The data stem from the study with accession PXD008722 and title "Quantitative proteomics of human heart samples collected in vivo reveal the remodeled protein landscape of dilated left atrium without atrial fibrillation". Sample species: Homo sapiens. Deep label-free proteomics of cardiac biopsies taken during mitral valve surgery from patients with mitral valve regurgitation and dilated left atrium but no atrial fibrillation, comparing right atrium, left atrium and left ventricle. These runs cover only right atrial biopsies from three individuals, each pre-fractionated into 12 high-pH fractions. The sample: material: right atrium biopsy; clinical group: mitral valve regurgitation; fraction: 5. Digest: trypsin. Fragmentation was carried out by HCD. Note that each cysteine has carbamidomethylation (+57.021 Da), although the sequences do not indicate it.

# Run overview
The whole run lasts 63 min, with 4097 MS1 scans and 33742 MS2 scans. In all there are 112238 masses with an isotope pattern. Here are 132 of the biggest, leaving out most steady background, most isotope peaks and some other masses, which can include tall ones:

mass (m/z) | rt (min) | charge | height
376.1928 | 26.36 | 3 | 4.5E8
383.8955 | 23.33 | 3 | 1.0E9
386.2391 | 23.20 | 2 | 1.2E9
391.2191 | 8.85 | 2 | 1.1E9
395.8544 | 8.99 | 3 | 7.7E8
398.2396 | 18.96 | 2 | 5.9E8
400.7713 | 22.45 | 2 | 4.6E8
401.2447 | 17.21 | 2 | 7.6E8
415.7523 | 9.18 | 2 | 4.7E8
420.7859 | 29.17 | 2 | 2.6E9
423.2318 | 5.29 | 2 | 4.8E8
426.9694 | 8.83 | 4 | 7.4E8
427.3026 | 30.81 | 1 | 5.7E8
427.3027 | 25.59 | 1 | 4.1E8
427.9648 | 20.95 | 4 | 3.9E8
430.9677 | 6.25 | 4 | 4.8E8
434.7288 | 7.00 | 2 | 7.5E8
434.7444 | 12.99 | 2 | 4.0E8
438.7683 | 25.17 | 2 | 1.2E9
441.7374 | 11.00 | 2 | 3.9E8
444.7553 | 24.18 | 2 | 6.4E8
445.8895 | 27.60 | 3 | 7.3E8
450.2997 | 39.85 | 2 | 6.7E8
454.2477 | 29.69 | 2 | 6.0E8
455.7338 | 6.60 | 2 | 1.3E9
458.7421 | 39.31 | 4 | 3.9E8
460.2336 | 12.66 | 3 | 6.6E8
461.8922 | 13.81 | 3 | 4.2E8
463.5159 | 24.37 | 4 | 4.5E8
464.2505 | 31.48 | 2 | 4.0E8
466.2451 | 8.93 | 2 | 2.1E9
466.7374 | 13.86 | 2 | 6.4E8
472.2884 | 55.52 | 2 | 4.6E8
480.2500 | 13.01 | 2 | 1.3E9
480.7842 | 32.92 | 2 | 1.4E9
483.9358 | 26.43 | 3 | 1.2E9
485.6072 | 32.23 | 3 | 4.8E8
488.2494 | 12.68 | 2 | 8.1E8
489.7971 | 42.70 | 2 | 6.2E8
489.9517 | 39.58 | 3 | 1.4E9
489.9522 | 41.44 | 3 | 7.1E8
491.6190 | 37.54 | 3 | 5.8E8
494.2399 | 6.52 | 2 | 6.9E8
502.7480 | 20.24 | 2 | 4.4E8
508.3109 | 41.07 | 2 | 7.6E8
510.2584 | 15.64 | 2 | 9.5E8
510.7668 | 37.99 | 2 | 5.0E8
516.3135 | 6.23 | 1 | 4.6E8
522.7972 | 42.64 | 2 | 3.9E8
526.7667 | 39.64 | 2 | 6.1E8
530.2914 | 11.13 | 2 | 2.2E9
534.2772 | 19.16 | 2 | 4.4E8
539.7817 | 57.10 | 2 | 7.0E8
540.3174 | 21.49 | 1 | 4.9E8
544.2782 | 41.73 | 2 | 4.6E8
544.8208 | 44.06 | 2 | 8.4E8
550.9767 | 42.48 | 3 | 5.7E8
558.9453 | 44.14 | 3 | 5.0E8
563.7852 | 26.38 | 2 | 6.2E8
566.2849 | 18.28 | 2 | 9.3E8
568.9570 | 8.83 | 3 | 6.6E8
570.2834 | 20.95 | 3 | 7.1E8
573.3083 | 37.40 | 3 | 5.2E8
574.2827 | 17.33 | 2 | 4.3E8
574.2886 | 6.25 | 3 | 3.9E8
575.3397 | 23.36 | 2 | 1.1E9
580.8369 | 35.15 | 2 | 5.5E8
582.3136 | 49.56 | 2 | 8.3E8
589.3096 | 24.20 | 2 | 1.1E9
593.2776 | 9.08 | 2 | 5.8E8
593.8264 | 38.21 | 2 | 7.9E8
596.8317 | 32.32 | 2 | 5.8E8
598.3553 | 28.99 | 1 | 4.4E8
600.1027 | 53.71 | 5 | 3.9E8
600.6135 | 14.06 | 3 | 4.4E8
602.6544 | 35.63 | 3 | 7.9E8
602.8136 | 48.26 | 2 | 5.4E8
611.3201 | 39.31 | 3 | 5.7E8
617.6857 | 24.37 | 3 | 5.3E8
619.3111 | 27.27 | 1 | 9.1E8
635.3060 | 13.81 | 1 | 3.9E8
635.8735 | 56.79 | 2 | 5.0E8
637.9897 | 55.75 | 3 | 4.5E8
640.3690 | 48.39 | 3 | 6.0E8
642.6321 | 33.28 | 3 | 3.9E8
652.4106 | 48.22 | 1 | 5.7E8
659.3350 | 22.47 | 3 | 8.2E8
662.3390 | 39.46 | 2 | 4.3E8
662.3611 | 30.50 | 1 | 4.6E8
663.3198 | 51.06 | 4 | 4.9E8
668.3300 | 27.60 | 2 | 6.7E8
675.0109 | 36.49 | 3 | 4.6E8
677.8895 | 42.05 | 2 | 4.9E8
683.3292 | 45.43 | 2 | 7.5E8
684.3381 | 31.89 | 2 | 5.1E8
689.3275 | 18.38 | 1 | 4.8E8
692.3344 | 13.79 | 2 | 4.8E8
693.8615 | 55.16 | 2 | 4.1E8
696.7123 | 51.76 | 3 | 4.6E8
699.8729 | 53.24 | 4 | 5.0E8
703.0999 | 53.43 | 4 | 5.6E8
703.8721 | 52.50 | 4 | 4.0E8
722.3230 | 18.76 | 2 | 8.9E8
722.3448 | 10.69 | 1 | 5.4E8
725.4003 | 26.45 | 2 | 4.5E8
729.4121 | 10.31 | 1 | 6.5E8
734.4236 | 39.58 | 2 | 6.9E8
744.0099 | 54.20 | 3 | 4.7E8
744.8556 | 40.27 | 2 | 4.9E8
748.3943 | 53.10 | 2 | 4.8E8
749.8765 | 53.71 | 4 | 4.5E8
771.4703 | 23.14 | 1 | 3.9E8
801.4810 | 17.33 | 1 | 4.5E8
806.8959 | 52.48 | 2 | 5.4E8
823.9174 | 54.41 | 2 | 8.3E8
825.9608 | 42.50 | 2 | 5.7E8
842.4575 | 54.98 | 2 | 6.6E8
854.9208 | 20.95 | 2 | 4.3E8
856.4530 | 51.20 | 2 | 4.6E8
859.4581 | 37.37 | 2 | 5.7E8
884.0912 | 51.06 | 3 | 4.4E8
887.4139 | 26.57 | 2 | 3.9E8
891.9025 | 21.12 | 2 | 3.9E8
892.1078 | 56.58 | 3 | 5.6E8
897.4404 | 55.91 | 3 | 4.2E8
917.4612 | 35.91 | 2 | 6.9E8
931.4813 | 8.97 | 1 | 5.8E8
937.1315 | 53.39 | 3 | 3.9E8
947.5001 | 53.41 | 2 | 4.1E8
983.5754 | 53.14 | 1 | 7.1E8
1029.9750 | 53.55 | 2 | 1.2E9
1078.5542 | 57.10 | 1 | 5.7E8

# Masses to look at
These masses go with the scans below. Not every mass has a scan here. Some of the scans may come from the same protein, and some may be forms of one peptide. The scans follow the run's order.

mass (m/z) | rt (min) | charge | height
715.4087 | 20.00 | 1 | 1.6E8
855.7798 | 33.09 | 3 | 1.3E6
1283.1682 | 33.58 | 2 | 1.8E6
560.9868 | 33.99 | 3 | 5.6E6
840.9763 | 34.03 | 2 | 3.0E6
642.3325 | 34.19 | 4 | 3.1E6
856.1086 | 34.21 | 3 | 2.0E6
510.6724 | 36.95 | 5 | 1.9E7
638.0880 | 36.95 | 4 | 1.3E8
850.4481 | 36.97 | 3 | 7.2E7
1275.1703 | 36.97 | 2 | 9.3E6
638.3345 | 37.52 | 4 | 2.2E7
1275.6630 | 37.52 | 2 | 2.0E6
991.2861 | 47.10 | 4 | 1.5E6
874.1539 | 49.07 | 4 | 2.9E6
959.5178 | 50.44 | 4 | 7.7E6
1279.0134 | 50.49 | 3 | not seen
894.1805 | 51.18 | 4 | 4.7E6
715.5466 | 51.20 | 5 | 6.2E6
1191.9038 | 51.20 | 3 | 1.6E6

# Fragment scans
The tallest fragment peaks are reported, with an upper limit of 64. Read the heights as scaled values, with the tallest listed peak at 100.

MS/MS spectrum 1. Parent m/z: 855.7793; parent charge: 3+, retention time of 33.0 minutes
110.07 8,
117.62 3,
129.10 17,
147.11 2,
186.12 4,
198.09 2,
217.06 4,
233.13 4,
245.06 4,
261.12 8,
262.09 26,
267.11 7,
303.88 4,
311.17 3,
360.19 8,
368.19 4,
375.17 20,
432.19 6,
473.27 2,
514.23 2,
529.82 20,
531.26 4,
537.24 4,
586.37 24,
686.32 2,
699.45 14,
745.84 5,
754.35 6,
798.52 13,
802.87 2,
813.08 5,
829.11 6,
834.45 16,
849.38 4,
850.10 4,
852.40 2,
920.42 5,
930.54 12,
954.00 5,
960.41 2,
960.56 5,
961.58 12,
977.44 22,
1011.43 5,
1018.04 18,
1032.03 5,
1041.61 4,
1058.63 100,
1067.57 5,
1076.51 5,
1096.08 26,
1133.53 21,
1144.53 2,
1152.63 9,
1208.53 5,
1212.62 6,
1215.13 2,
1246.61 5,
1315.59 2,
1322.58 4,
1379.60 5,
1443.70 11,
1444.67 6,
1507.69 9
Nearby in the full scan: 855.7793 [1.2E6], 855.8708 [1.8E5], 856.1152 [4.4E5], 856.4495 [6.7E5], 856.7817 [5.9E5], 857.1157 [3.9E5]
Assignments: 147.11 -> y1 +K, 586.37 -> y5, 699.45 -> y6 +L, 798.52 -> y7 +V, 961.58 -> y8 +Y, 1058.63 -> y9 +P, 529.82 -> y9(2+), 954.00 -> y16(2+), 1018.04 -> y18(2+) +GA, 1067.57 -> y19(2+) +V, 1096.08 -> y20(2+) +G, 1152.63 -> y21(2+) +L, 262.09 -> b2 +M(+15.99)N, 375.17 -> b3 +L, 432.19 -> b4 +G, 531.26 -> b5 +V, 1208.53 -> b11, 1322.58 -> b12 +N, 1379.60 -> b13 +G, 1507.69 -> b14 +K, 754.35 -> b14(2+), 802.87 -> b15(2+) +P, 129.10 -> y1-H2O, 1041.61 -> y9-NH3, 198.09 -> b2-CH4SO, 245.06 -> b2-NH3, 311.17 -> b3-CH4SO, 368.19 -> b4-CH4SO, 514.23 -> b5-NH3, 1315.59 -> b13-CH4SO, 1443.70 -> b14-CH4SO, 745.84 -> b14-NH3(2+), 834.45 -> parent-CH4SO(3+), 850.10 -> parent-NH3(3+), 186.12 -> int. GK, 233.13 -> int. PY-CO, 261.12 -> int. PY, 360.19 -> int. PYV, 473.27 -> int. PYVL
First choice: M(+15.99)NLGVGAYRDDNGKPYVLPSVRK
Probability: 99%

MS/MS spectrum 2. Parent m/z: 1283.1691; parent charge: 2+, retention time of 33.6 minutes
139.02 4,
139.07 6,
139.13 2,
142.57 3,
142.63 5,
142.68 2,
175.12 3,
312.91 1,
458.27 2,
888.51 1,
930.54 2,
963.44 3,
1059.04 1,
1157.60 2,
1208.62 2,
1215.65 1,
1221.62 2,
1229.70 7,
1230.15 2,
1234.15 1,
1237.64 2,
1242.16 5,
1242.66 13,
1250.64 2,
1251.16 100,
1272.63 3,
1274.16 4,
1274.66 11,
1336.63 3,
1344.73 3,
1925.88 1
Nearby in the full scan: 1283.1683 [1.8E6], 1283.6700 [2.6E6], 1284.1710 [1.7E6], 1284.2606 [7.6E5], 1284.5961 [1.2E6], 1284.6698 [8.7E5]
Assignments: 175.12 -> y1 +R, 458.27 -> y4 +PSV, 930.54 -> y8, 1229.70 -> y11 +NGK, 1344.73 -> y12 +D, 1336.63 -> b12, 1157.60 -> b11-CH4SO, 1272.63 -> b12-CH4SO, 1251.16 -> parent-CH4SO(2+), 1274.16 -> parent-H2O(2+), 1274.66 -> parent-NH3(2+)
First choice: KM(+15.99)NLGVGAYRDDNGKPYVLPSVR
Probability: 60%

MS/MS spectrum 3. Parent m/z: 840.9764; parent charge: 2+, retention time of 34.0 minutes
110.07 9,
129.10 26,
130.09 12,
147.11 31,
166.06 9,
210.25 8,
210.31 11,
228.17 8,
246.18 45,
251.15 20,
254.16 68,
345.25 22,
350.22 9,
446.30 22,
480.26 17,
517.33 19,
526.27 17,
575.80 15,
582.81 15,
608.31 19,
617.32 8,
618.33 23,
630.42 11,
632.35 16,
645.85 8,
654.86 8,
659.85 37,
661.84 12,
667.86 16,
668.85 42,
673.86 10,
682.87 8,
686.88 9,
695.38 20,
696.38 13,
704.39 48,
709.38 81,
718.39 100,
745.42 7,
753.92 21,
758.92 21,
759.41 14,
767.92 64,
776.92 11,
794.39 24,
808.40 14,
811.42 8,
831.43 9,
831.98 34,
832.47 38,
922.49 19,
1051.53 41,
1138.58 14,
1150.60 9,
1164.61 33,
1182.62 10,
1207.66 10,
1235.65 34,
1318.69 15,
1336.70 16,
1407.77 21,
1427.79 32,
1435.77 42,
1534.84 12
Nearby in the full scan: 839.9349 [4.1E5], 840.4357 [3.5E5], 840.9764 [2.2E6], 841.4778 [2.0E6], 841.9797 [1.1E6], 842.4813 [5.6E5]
Assignments: 147.11 -> y1 +K, 246.18 -> y2 +V, 345.25 -> y3 +V, 446.30 -> y4 +T, 517.33 -> y5 +A, 630.42 -> y6 +I, 1427.79 -> y12, 254.16 -> b2 +PR, 480.26 -> b4 +PE, 608.31 -> b5 +Q, 794.39 -> b6 +W, 922.49 -> b7 +K, 1051.53 -> b8 +E, 526.27 -> b8(2+), 1164.61 -> b9 +I, 582.81 -> b9(2+), 1235.65 -> b10 +A, 618.33 -> b10(2+), 1336.70 -> b11 +T, 668.85 -> b11(2+), 1435.77 -> b12 +V, 718.39 -> b12(2+), 1534.84 -> b13 +V, 767.92 -> b13(2+), 129.10 -> y1-H2O, 130.09 -> y1-NH3, 228.17 -> y2-H2O, 1318.69 -> b11-H2O, 659.85 -> b11-H2O(2+), 709.38 -> b12-H2O(2+), 758.92 -> b13-H2O(2+), 759.41 -> b13-NH3(2+), 1207.66 -> a10, 1407.77 -> a12, 831.98 -> parent-H2O(2+), 832.47 -> parent-H2O(2+)+i
First choice: PRPEQWKEIATVVK
Probability: 99%

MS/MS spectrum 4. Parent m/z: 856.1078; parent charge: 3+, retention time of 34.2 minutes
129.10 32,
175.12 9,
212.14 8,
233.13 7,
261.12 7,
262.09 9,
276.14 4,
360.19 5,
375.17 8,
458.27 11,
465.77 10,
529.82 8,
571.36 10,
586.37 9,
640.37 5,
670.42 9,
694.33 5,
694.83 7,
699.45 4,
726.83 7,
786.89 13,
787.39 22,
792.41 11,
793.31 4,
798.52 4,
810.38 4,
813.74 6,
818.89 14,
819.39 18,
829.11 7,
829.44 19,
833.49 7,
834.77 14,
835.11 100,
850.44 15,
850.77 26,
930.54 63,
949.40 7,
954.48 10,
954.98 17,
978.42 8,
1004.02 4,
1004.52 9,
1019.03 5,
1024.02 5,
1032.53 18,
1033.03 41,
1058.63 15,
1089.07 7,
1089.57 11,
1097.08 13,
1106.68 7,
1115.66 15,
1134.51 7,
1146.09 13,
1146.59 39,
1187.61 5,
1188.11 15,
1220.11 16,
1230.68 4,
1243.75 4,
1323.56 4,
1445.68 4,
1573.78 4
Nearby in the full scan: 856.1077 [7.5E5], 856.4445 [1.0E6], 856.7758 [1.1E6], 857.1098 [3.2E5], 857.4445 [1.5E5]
Assignments: 175.12 -> y1 +R, 458.27 -> y4 +PSV, 571.36 -> y5 +L, 670.42 -> y6 +V, 833.49 -> y7 +Y, 930.54 -> y8 +P, 465.77 -> y8(2+), 1058.63 -> y9 +K, 529.82 -> y9(2+), 1115.66 -> y10 +G, 1230.68 -> y11 +N(+0.98), 954.48 -> y17(2+), 1004.02 -> y18(2+) +V, 1032.53 -> y19(2+) +G, 1089.07 -> y20(2+) +L, 1146.09 -> y21(2+) +N, 276.14 -> b2 +KM(+15.99), 818.89 -> b15(2+), 1024.02 -> y19-NH3(2+), 212.14 -> b2-CH4SO, 810.38 -> b15-NH3(2+), 834.77 -> parent-CH4SO(3+), 850.44 -> parent-NH3(3+), 360.19 -> int. PYV, 375.17 -> int. M(+15.99)NL, 819.39 -> b15(2+)+i, 850.77 -> parent-NH3(3+)+i, 954.98 -> y17(2+)+i, 1004.52 -> y18(2+)+i, 1033.03 -> y19(2+)+i, 1089.57 -> y20(2+)+i
First choice: KM(+15.99)NLGVGAYRDDN(+0.98)GKPYVLPSVR
Probability: 98%

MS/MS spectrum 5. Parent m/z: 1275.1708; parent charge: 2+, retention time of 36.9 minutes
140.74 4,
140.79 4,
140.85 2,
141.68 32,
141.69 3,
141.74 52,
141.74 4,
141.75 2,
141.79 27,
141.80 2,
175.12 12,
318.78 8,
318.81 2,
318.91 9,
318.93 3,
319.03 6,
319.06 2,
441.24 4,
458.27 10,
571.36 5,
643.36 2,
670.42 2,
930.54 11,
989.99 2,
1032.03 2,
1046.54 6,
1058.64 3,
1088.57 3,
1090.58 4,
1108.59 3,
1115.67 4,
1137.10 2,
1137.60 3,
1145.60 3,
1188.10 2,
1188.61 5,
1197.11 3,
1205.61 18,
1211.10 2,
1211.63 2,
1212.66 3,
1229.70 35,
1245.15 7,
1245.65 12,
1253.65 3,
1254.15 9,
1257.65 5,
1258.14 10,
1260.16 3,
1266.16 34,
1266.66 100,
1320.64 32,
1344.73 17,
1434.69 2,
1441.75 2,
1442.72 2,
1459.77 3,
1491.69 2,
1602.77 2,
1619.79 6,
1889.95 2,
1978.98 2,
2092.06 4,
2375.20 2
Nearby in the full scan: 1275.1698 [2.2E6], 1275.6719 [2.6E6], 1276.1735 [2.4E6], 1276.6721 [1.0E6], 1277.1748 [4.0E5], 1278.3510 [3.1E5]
Against scan 4, the neutral mass is about 16.97 Da lighter. The peaks in common include scan 4's y1, y4, y5, y6, y8 and y9.
Assignments: 175.12 -> y1 +R, 458.27 -> y4 +PSV, 571.36 -> y5 +L, 670.42 -> y6 +V, 930.54 -> y8 +PY, 1058.64 -> y9 +K, 1229.70 -> y11 +NG, 1344.73 -> y12 +D, 1459.77 -> y13 +D, 1032.03 -> y19(2+), 1088.57 -> y20(2+) +L, 1145.60 -> y21(2+) +N, 643.36 -> b6, 1090.58 -> b10, 1205.61 -> b11 +D, 1320.64 -> b12 +D, 1434.69 -> b13 +N, 1491.69 -> b14 +G, 1619.79 -> b15 +K, 1978.98 -> b18 +PYV, 989.99 -> b18(2+), 2092.06 -> b19 +L, 1046.54 -> b19(2+), 2375.20 -> b22 +PSV, 1188.10 -> b22(2+), 441.24 -> y4-NH3, 1212.66 -> y11-NH3, 1441.75 -> y13-H2O, 1442.72 -> y13-NH3, 1889.95 -> y17-NH3, 1137.10 -> y21-NH3(2+), 1602.77 -> b15-NH3, 1266.16 -> parent-H2O(2+), 1266.66 -> parent-NH3(2+), 1137.60 -> y21-NH3(2+)+i, 1188.61 -> b22(2+)+i
First choice: KMNLGVGAYRDDNGKPYVLPSVR
Probability: 99%

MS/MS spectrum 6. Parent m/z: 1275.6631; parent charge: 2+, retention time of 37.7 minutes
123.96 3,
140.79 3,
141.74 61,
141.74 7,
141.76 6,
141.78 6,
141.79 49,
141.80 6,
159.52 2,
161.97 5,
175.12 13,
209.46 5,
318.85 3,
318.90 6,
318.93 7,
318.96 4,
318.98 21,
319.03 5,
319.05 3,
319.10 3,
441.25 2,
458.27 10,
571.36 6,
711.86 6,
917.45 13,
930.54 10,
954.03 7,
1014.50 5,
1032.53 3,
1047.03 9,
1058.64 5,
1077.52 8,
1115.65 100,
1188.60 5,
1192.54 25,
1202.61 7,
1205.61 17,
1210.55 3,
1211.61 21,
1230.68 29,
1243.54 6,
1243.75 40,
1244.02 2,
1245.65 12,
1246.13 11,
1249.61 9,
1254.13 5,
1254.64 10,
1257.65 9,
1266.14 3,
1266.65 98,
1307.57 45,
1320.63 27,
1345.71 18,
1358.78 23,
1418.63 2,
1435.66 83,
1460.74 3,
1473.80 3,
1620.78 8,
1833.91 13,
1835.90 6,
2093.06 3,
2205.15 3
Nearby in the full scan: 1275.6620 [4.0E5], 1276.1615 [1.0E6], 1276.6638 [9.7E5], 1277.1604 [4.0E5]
Compared with scan 5, this peptide measures about 0.98 Da heavier. The peaks in common include that scan's b11, b12, y1, y4, y5, y8 and y9. Moved by the same mass, divided by the ion's charge: that scan's b13 to 1435.66, b15 to 1620.78, b19 to 2093.06, b19(2+) to 1047.03, b22(2+) to 1188.60.
Assignments: 175.12 -> y1 +R, 458.27 -> y4 +PSV, 571.36 -> y5 +L, 930.54 -> y8 +PYV, 1058.64 -> y9 +K, 1115.65 -> y10 +G, 1230.68 -> y11 +N(+0.98), 1345.71 -> y12 +D, 1460.74 -> y13 +D, 1032.53 -> y19(2+), 1211.61 -> y22(2+) +MNL, 1205.61 -> b11, 1320.63 -> b12 +D, 1435.66 -> b13 +N(+0.98), 1620.78 -> b15 +GK, 2093.06 -> b19, 1047.03 -> b19(2+), 1188.60 -> b22(2+) +PSV, 441.25 -> y4-NH3, 1833.91 -> y16-NH3, 1202.61 -> y22-H2O(2+), 917.45 -> b9-NH3, 1418.63 -> b13-NH3, 1266.65 -> parent-H2O(2+)
First choice: KMNLGVGAYRDDN(+0.98)GKPYVLPSVR
Probability: 99%

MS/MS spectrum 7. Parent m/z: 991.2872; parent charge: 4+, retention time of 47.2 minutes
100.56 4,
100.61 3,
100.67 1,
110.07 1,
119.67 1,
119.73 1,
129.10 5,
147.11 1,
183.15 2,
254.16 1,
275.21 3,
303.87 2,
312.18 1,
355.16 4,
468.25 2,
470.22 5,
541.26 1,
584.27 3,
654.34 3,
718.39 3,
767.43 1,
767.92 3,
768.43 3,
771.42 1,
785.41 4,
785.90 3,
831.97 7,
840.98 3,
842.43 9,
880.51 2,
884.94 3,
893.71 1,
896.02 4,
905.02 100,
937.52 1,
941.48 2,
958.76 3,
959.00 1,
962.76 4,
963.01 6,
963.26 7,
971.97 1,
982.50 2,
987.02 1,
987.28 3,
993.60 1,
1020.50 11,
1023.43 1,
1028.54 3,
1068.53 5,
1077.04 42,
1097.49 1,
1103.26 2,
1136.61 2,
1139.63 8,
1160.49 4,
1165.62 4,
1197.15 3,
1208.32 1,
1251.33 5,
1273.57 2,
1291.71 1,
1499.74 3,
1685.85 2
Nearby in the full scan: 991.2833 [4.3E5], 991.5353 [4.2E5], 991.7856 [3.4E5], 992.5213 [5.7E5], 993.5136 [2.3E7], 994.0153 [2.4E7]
Assignments: 147.11 -> y1 +K, 275.21 -> y2 +K, 905.02 -> y15(2+), 1139.63 -> y20(2+), 1103.26 -> y29(3+), 962.76 -> y34(4+), 468.25 -> b4, 654.34 -> b6 +SV, 767.43 -> b7 +L, 880.51 -> b8 +L, 993.60 -> b9 +L, 785.41 -> b14(2+), 842.43 -> b15(2+) +N, 941.48 -> b17(2+) +PT, 1077.04 -> b20(2+) +GVD, 1068.53 -> b28(3+), 129.10 -> y1-H2O, 896.02 -> y15-H2O(2+), 1291.71 -> y23-H2O(2+), 1685.85 -> b30-NH3(2+), 183.15 -> a2, 254.16 -> int. PR, 355.16 -> int. PEQ, 470.22 -> int. PTGVD, 541.26 -> int. PEQSV, 110.07 -> Imm-H, 768.43 -> b7+i, 963.01 -> y34(4+)+i, 963.26 -> y34(4+)+2i
First choice: IPEQSVLLLHACAHNPTGVDPRPEQWKEIATVVKK selected as M+1
Probability: 90%

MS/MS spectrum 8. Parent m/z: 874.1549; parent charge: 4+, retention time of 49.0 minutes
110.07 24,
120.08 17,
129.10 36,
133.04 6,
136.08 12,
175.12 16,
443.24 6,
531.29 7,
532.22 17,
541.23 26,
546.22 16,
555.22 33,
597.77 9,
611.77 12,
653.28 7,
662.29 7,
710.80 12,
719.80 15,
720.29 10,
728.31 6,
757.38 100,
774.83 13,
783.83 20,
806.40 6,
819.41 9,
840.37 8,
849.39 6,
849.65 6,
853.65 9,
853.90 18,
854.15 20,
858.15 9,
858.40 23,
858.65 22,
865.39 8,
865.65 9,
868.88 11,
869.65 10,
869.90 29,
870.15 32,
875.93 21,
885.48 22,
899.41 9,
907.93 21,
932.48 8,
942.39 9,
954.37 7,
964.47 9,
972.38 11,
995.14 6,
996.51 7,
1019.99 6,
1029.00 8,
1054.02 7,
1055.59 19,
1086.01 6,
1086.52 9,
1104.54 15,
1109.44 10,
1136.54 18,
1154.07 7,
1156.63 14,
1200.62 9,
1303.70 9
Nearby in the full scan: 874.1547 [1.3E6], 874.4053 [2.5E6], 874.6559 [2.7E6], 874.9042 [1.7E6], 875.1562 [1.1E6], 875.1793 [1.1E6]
Assignments: 175.12 -> y1 +R, 531.29 -> y4 +QVE, 757.38 -> y6 +PE, 885.48 -> y7 +K, 443.24 -> y7(2+), 1055.59 -> y9 +GL, 1156.63 -> y10 +T, 1303.70 -> y11 +F, 907.93 -> y15(2+), 964.47 -> y16(2+) +I, 1086.01 -> y18(2+) +DQ, 1136.54 -> y19(2+) +T, 972.38 -> b8, 1109.44 -> b9 +H, 555.22 -> b9(2+), 611.77 -> b10(2+) +I, 662.29 -> b11(2+) +T, 719.80 -> b12(2+) +D, 783.83 -> b13(2+) +Q, 840.37 -> b14(2+) +I, 868.88 -> b15(2+) +G, 875.93 -> y15-CH4SO(2+), 899.41 -> y15-NH3(2+), 932.48 -> y16-CH4SO(2+), 1019.99 -> y17-NH3(2+), 1054.02 -> y18-CH4SO(2+), 1104.54 -> y19-CH4SO(2+), 954.37 -> b8-H2O, 546.22 -> b9-H2O(2+), 653.28 -> b11-H2O(2+), 710.80 -> b12-H2O(2+), 774.83 -> b13-H2O(2+), 858.15 -> parent-CH4SO(4+), 869.65 -> parent-H2O(4+), 869.90 -> parent-NH3(4+), 110.07 -> Imm-H, 120.08 -> Imm-F, 133.04 -> Imm-C(cam), 858.40 -> parent-CH4SO(4+)+i, 858.65 -> parent-CH4SO(4+)+2i, 870.15 -> parent-NH3(4+)+i, 1086.52 -> y18(2+)+i
First choice: EGSTHNW(+31.99)QHITDQIGM(+15.99)FCFTGLKPEQVER
Probability: 80%

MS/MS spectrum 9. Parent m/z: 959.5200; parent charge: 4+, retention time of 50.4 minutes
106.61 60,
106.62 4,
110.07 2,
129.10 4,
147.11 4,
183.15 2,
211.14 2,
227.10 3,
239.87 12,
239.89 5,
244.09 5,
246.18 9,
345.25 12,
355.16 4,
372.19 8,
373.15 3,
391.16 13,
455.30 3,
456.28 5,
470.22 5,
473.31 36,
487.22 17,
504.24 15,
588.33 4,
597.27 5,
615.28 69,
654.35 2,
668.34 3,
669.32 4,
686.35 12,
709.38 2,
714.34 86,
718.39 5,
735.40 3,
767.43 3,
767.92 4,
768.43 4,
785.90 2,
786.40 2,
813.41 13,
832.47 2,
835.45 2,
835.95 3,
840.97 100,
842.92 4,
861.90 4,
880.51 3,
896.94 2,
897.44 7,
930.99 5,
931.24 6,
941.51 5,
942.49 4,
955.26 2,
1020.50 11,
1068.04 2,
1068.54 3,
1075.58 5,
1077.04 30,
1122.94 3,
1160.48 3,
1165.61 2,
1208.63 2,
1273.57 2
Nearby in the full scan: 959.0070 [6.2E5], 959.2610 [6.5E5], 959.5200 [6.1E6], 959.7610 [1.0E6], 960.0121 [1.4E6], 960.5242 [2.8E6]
Assignments: 147.11 -> y1 +K, 246.18 -> y2 +V, 345.25 -> y3 +V, 840.97 -> y14(2+), 1075.58 -> y19(2+), 211.14 -> b2 +IP, 654.35 -> b6, 767.43 -> b7 +L, 880.51 -> b8 +L, 1077.04 -> b20(2+), 1068.54 -> b28(3+), 129.10 -> y1-H2O, 832.47 -> y14-NH3(2+), 1068.04 -> b20-H2O(2+), 183.15 -> a2, 355.16 -> int. PEQ, 470.22 -> int. PTGVD, 110.07 -> Imm-H, 768.43 -> b7+i
First choice: IPEQSVLLLHACAHNPTGVDPRPEQWKEIATVVK selected as M+2
Probability: 85%

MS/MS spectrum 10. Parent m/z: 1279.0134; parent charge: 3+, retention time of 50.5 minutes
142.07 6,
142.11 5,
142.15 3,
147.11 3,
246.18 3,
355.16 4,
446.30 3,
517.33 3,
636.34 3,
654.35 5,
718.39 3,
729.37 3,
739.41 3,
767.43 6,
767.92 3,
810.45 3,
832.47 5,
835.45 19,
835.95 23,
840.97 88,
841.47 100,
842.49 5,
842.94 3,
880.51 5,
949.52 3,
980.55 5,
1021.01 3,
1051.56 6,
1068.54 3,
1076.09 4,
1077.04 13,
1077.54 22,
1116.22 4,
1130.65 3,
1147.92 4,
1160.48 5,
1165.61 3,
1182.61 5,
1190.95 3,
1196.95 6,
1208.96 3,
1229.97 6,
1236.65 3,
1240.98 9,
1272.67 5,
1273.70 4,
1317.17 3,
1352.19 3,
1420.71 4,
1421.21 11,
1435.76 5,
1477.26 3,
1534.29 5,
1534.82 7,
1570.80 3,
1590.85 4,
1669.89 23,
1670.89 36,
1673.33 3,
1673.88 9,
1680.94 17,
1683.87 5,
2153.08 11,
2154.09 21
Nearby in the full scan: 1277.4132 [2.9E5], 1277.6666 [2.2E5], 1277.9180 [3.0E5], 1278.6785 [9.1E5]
Assignments: 147.11 -> y1 +K, 246.18 -> y2 +V, 446.30 -> y4 +TV, 517.33 -> y5 +A, 1680.94 -> y14, 840.97 -> y14(2+), 1236.65 -> y22(2+), 1352.19 -> y24(2+) +AC, 1420.71 -> y25(2+) +H, 1477.26 -> y26(2+) +L, 654.35 -> b6, 767.43 -> b7 +L, 880.51 -> b8 +L, 1130.65 -> b10 +LH, 1683.87 -> b15, 2153.08 -> b20, 1077.04 -> b20(2+), 832.47 -> y14-NH3(2+), 636.34 -> b6-H2O, 1272.67 -> parent-NH3(3+), 355.16 -> int. PEQ, 841.47 -> y14(2+)+i, 1077.54 -> b20(2+)+i, 1421.21 -> y25(2+)+i, 2154.09 -> b20+i
First choice: IPEQSVLLLHACAHNPTGVDPRPEQWKEIATVVK selected as M+2
Probability: 90%

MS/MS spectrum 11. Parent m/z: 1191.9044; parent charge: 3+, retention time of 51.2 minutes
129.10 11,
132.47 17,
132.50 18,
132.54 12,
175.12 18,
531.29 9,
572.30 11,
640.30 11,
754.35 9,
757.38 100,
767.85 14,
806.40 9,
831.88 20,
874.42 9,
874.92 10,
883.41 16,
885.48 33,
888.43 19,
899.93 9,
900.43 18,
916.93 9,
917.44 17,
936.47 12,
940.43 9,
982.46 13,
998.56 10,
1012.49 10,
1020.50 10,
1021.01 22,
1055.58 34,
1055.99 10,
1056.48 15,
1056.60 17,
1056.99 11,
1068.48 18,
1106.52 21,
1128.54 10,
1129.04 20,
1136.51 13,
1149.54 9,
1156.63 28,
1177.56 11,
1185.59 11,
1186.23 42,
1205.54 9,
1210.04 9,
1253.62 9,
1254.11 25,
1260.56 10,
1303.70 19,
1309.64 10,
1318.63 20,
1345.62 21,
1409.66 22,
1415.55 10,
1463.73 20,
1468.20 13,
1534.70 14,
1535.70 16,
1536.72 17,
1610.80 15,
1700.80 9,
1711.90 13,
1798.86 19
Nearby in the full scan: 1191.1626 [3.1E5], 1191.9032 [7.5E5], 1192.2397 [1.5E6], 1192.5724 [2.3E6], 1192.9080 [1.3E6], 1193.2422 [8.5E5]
Assignments: 175.12 -> y1 +R, 531.29 -> y4 +QVE, 757.38 -> y6 +PE, 885.48 -> y7 +K, 998.56 -> y8 +L, 1055.58 -> y9 +G, 1156.63 -> y10 +T, 1303.70 -> y11 +F, 1463.73 -> y12 +C, 1610.80 -> y13 +F, 1798.86 -> y15 +GM, 899.93 -> y15(2+), 1020.50 -> y17(2+) +QI, 1128.54 -> y19(2+) +TD, 1253.62 -> y21(2+) +HI, 640.30 -> b6, 754.35 -> b7 +N, 940.43 -> b8 +W, 1068.48 -> b9 +Q, 1205.54 -> b10 +H, 1318.63 -> b11 +I, 1534.70 -> b13 +TD, 767.85 -> b13(2+), 831.88 -> b14(2+) +Q, 888.43 -> b15(2+) +I, 916.93 -> b16(2+) +G, 982.46 -> b17(2+) +M, 1055.99 -> b18(2+) +F, 1186.23 -> parent-NH3(3+), 900.43 -> y15(2+)+i, 917.44 -> b16(2+)+i, 1021.01 -> y17(2+)+i, 1129.04 -> y19(2+)+i, 1254.11 -> y21(2+)+i, 1535.70 -> b13+i
First choice: KEGSTHNWQHITDQIGMFCFTGLKPEQVER
Probability: 99%

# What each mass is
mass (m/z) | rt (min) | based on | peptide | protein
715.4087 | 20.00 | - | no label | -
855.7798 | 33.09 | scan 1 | M(+15.99)NLGVGAYRDDNGKPYVLPSVRK | GOT2
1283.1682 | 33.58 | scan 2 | KM(+15.99)NLGVGAYRDDNGKPYVLPSVR (uncertain) | GOT2, if the peptide is right
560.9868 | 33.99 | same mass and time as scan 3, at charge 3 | PRPEQWKEIATVVK | GOT2
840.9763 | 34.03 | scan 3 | PRPEQWKEIATVVK | GOT2
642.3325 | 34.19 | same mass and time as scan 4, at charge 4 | KM(+15.99)NLGVGAYRDDN(+0.98)GKPYVLPSVR | GOT2
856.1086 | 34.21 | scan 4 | KM(+15.99)NLGVGAYRDDN(+0.98)GKPYVLPSVR | GOT2
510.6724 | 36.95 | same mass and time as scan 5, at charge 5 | KMNLGVGAYRDDNGKPYVLPSVR | GOT2
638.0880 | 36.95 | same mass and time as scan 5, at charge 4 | KMNLGVGAYRDDNGKPYVLPSVR | GOT2
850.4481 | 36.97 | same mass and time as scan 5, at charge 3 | KMNLGVGAYRDDNGKPYVLPSVR | GOT2
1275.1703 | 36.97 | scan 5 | KMNLGVGAYRDDNGKPYVLPSVR | GOT2
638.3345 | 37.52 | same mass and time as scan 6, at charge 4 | KMNLGVGAYRDDN(+0.98)GKPYVLPSVR | GOT2
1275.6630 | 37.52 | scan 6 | KMNLGVGAYRDDN(+0.98)GKPYVLPSVR | GOT2
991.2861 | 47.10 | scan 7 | IPEQSVLLLHACAHNPTGVDPRPEQWKEIATVVKK selected as M+1 | GOT2
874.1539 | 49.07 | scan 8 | EGSTHNW(+31.99)QHITDQIGM(+15.99)FCFTGLKPEQVER (uncertain) | GOT2, if the peptide is right
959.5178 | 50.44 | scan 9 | IPEQSVLLLHACAHNPTGVDPRPEQWKEIATVVK selected as M+2 | GOT2
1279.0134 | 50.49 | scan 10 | IPEQSVLLLHACAHNPTGVDPRPEQWKEIATVVK selected as M+2 | GOT2
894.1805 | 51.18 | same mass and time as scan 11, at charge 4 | KEGSTHNWQHITDQIGMFCFTGLKPEQVER | GOT2
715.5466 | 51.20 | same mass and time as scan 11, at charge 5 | KEGSTHNWQHITDQIGMFCFTGLKPEQVER | GOT2
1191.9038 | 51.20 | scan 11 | KEGSTHNWQHITDQIGMFCFTGLKPEQVER | GOT2

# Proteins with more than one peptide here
- Scans 1, 3, 4, 5, 6, 7, 9, 10 and 11: 6 peptides of Aspartate aminotransferase, mitochondrial (GOT2, P00505). These scans cover residues 59-82, 201-235 and 364-393 of its 430 residues. Scans 2 and 8 may belong here too.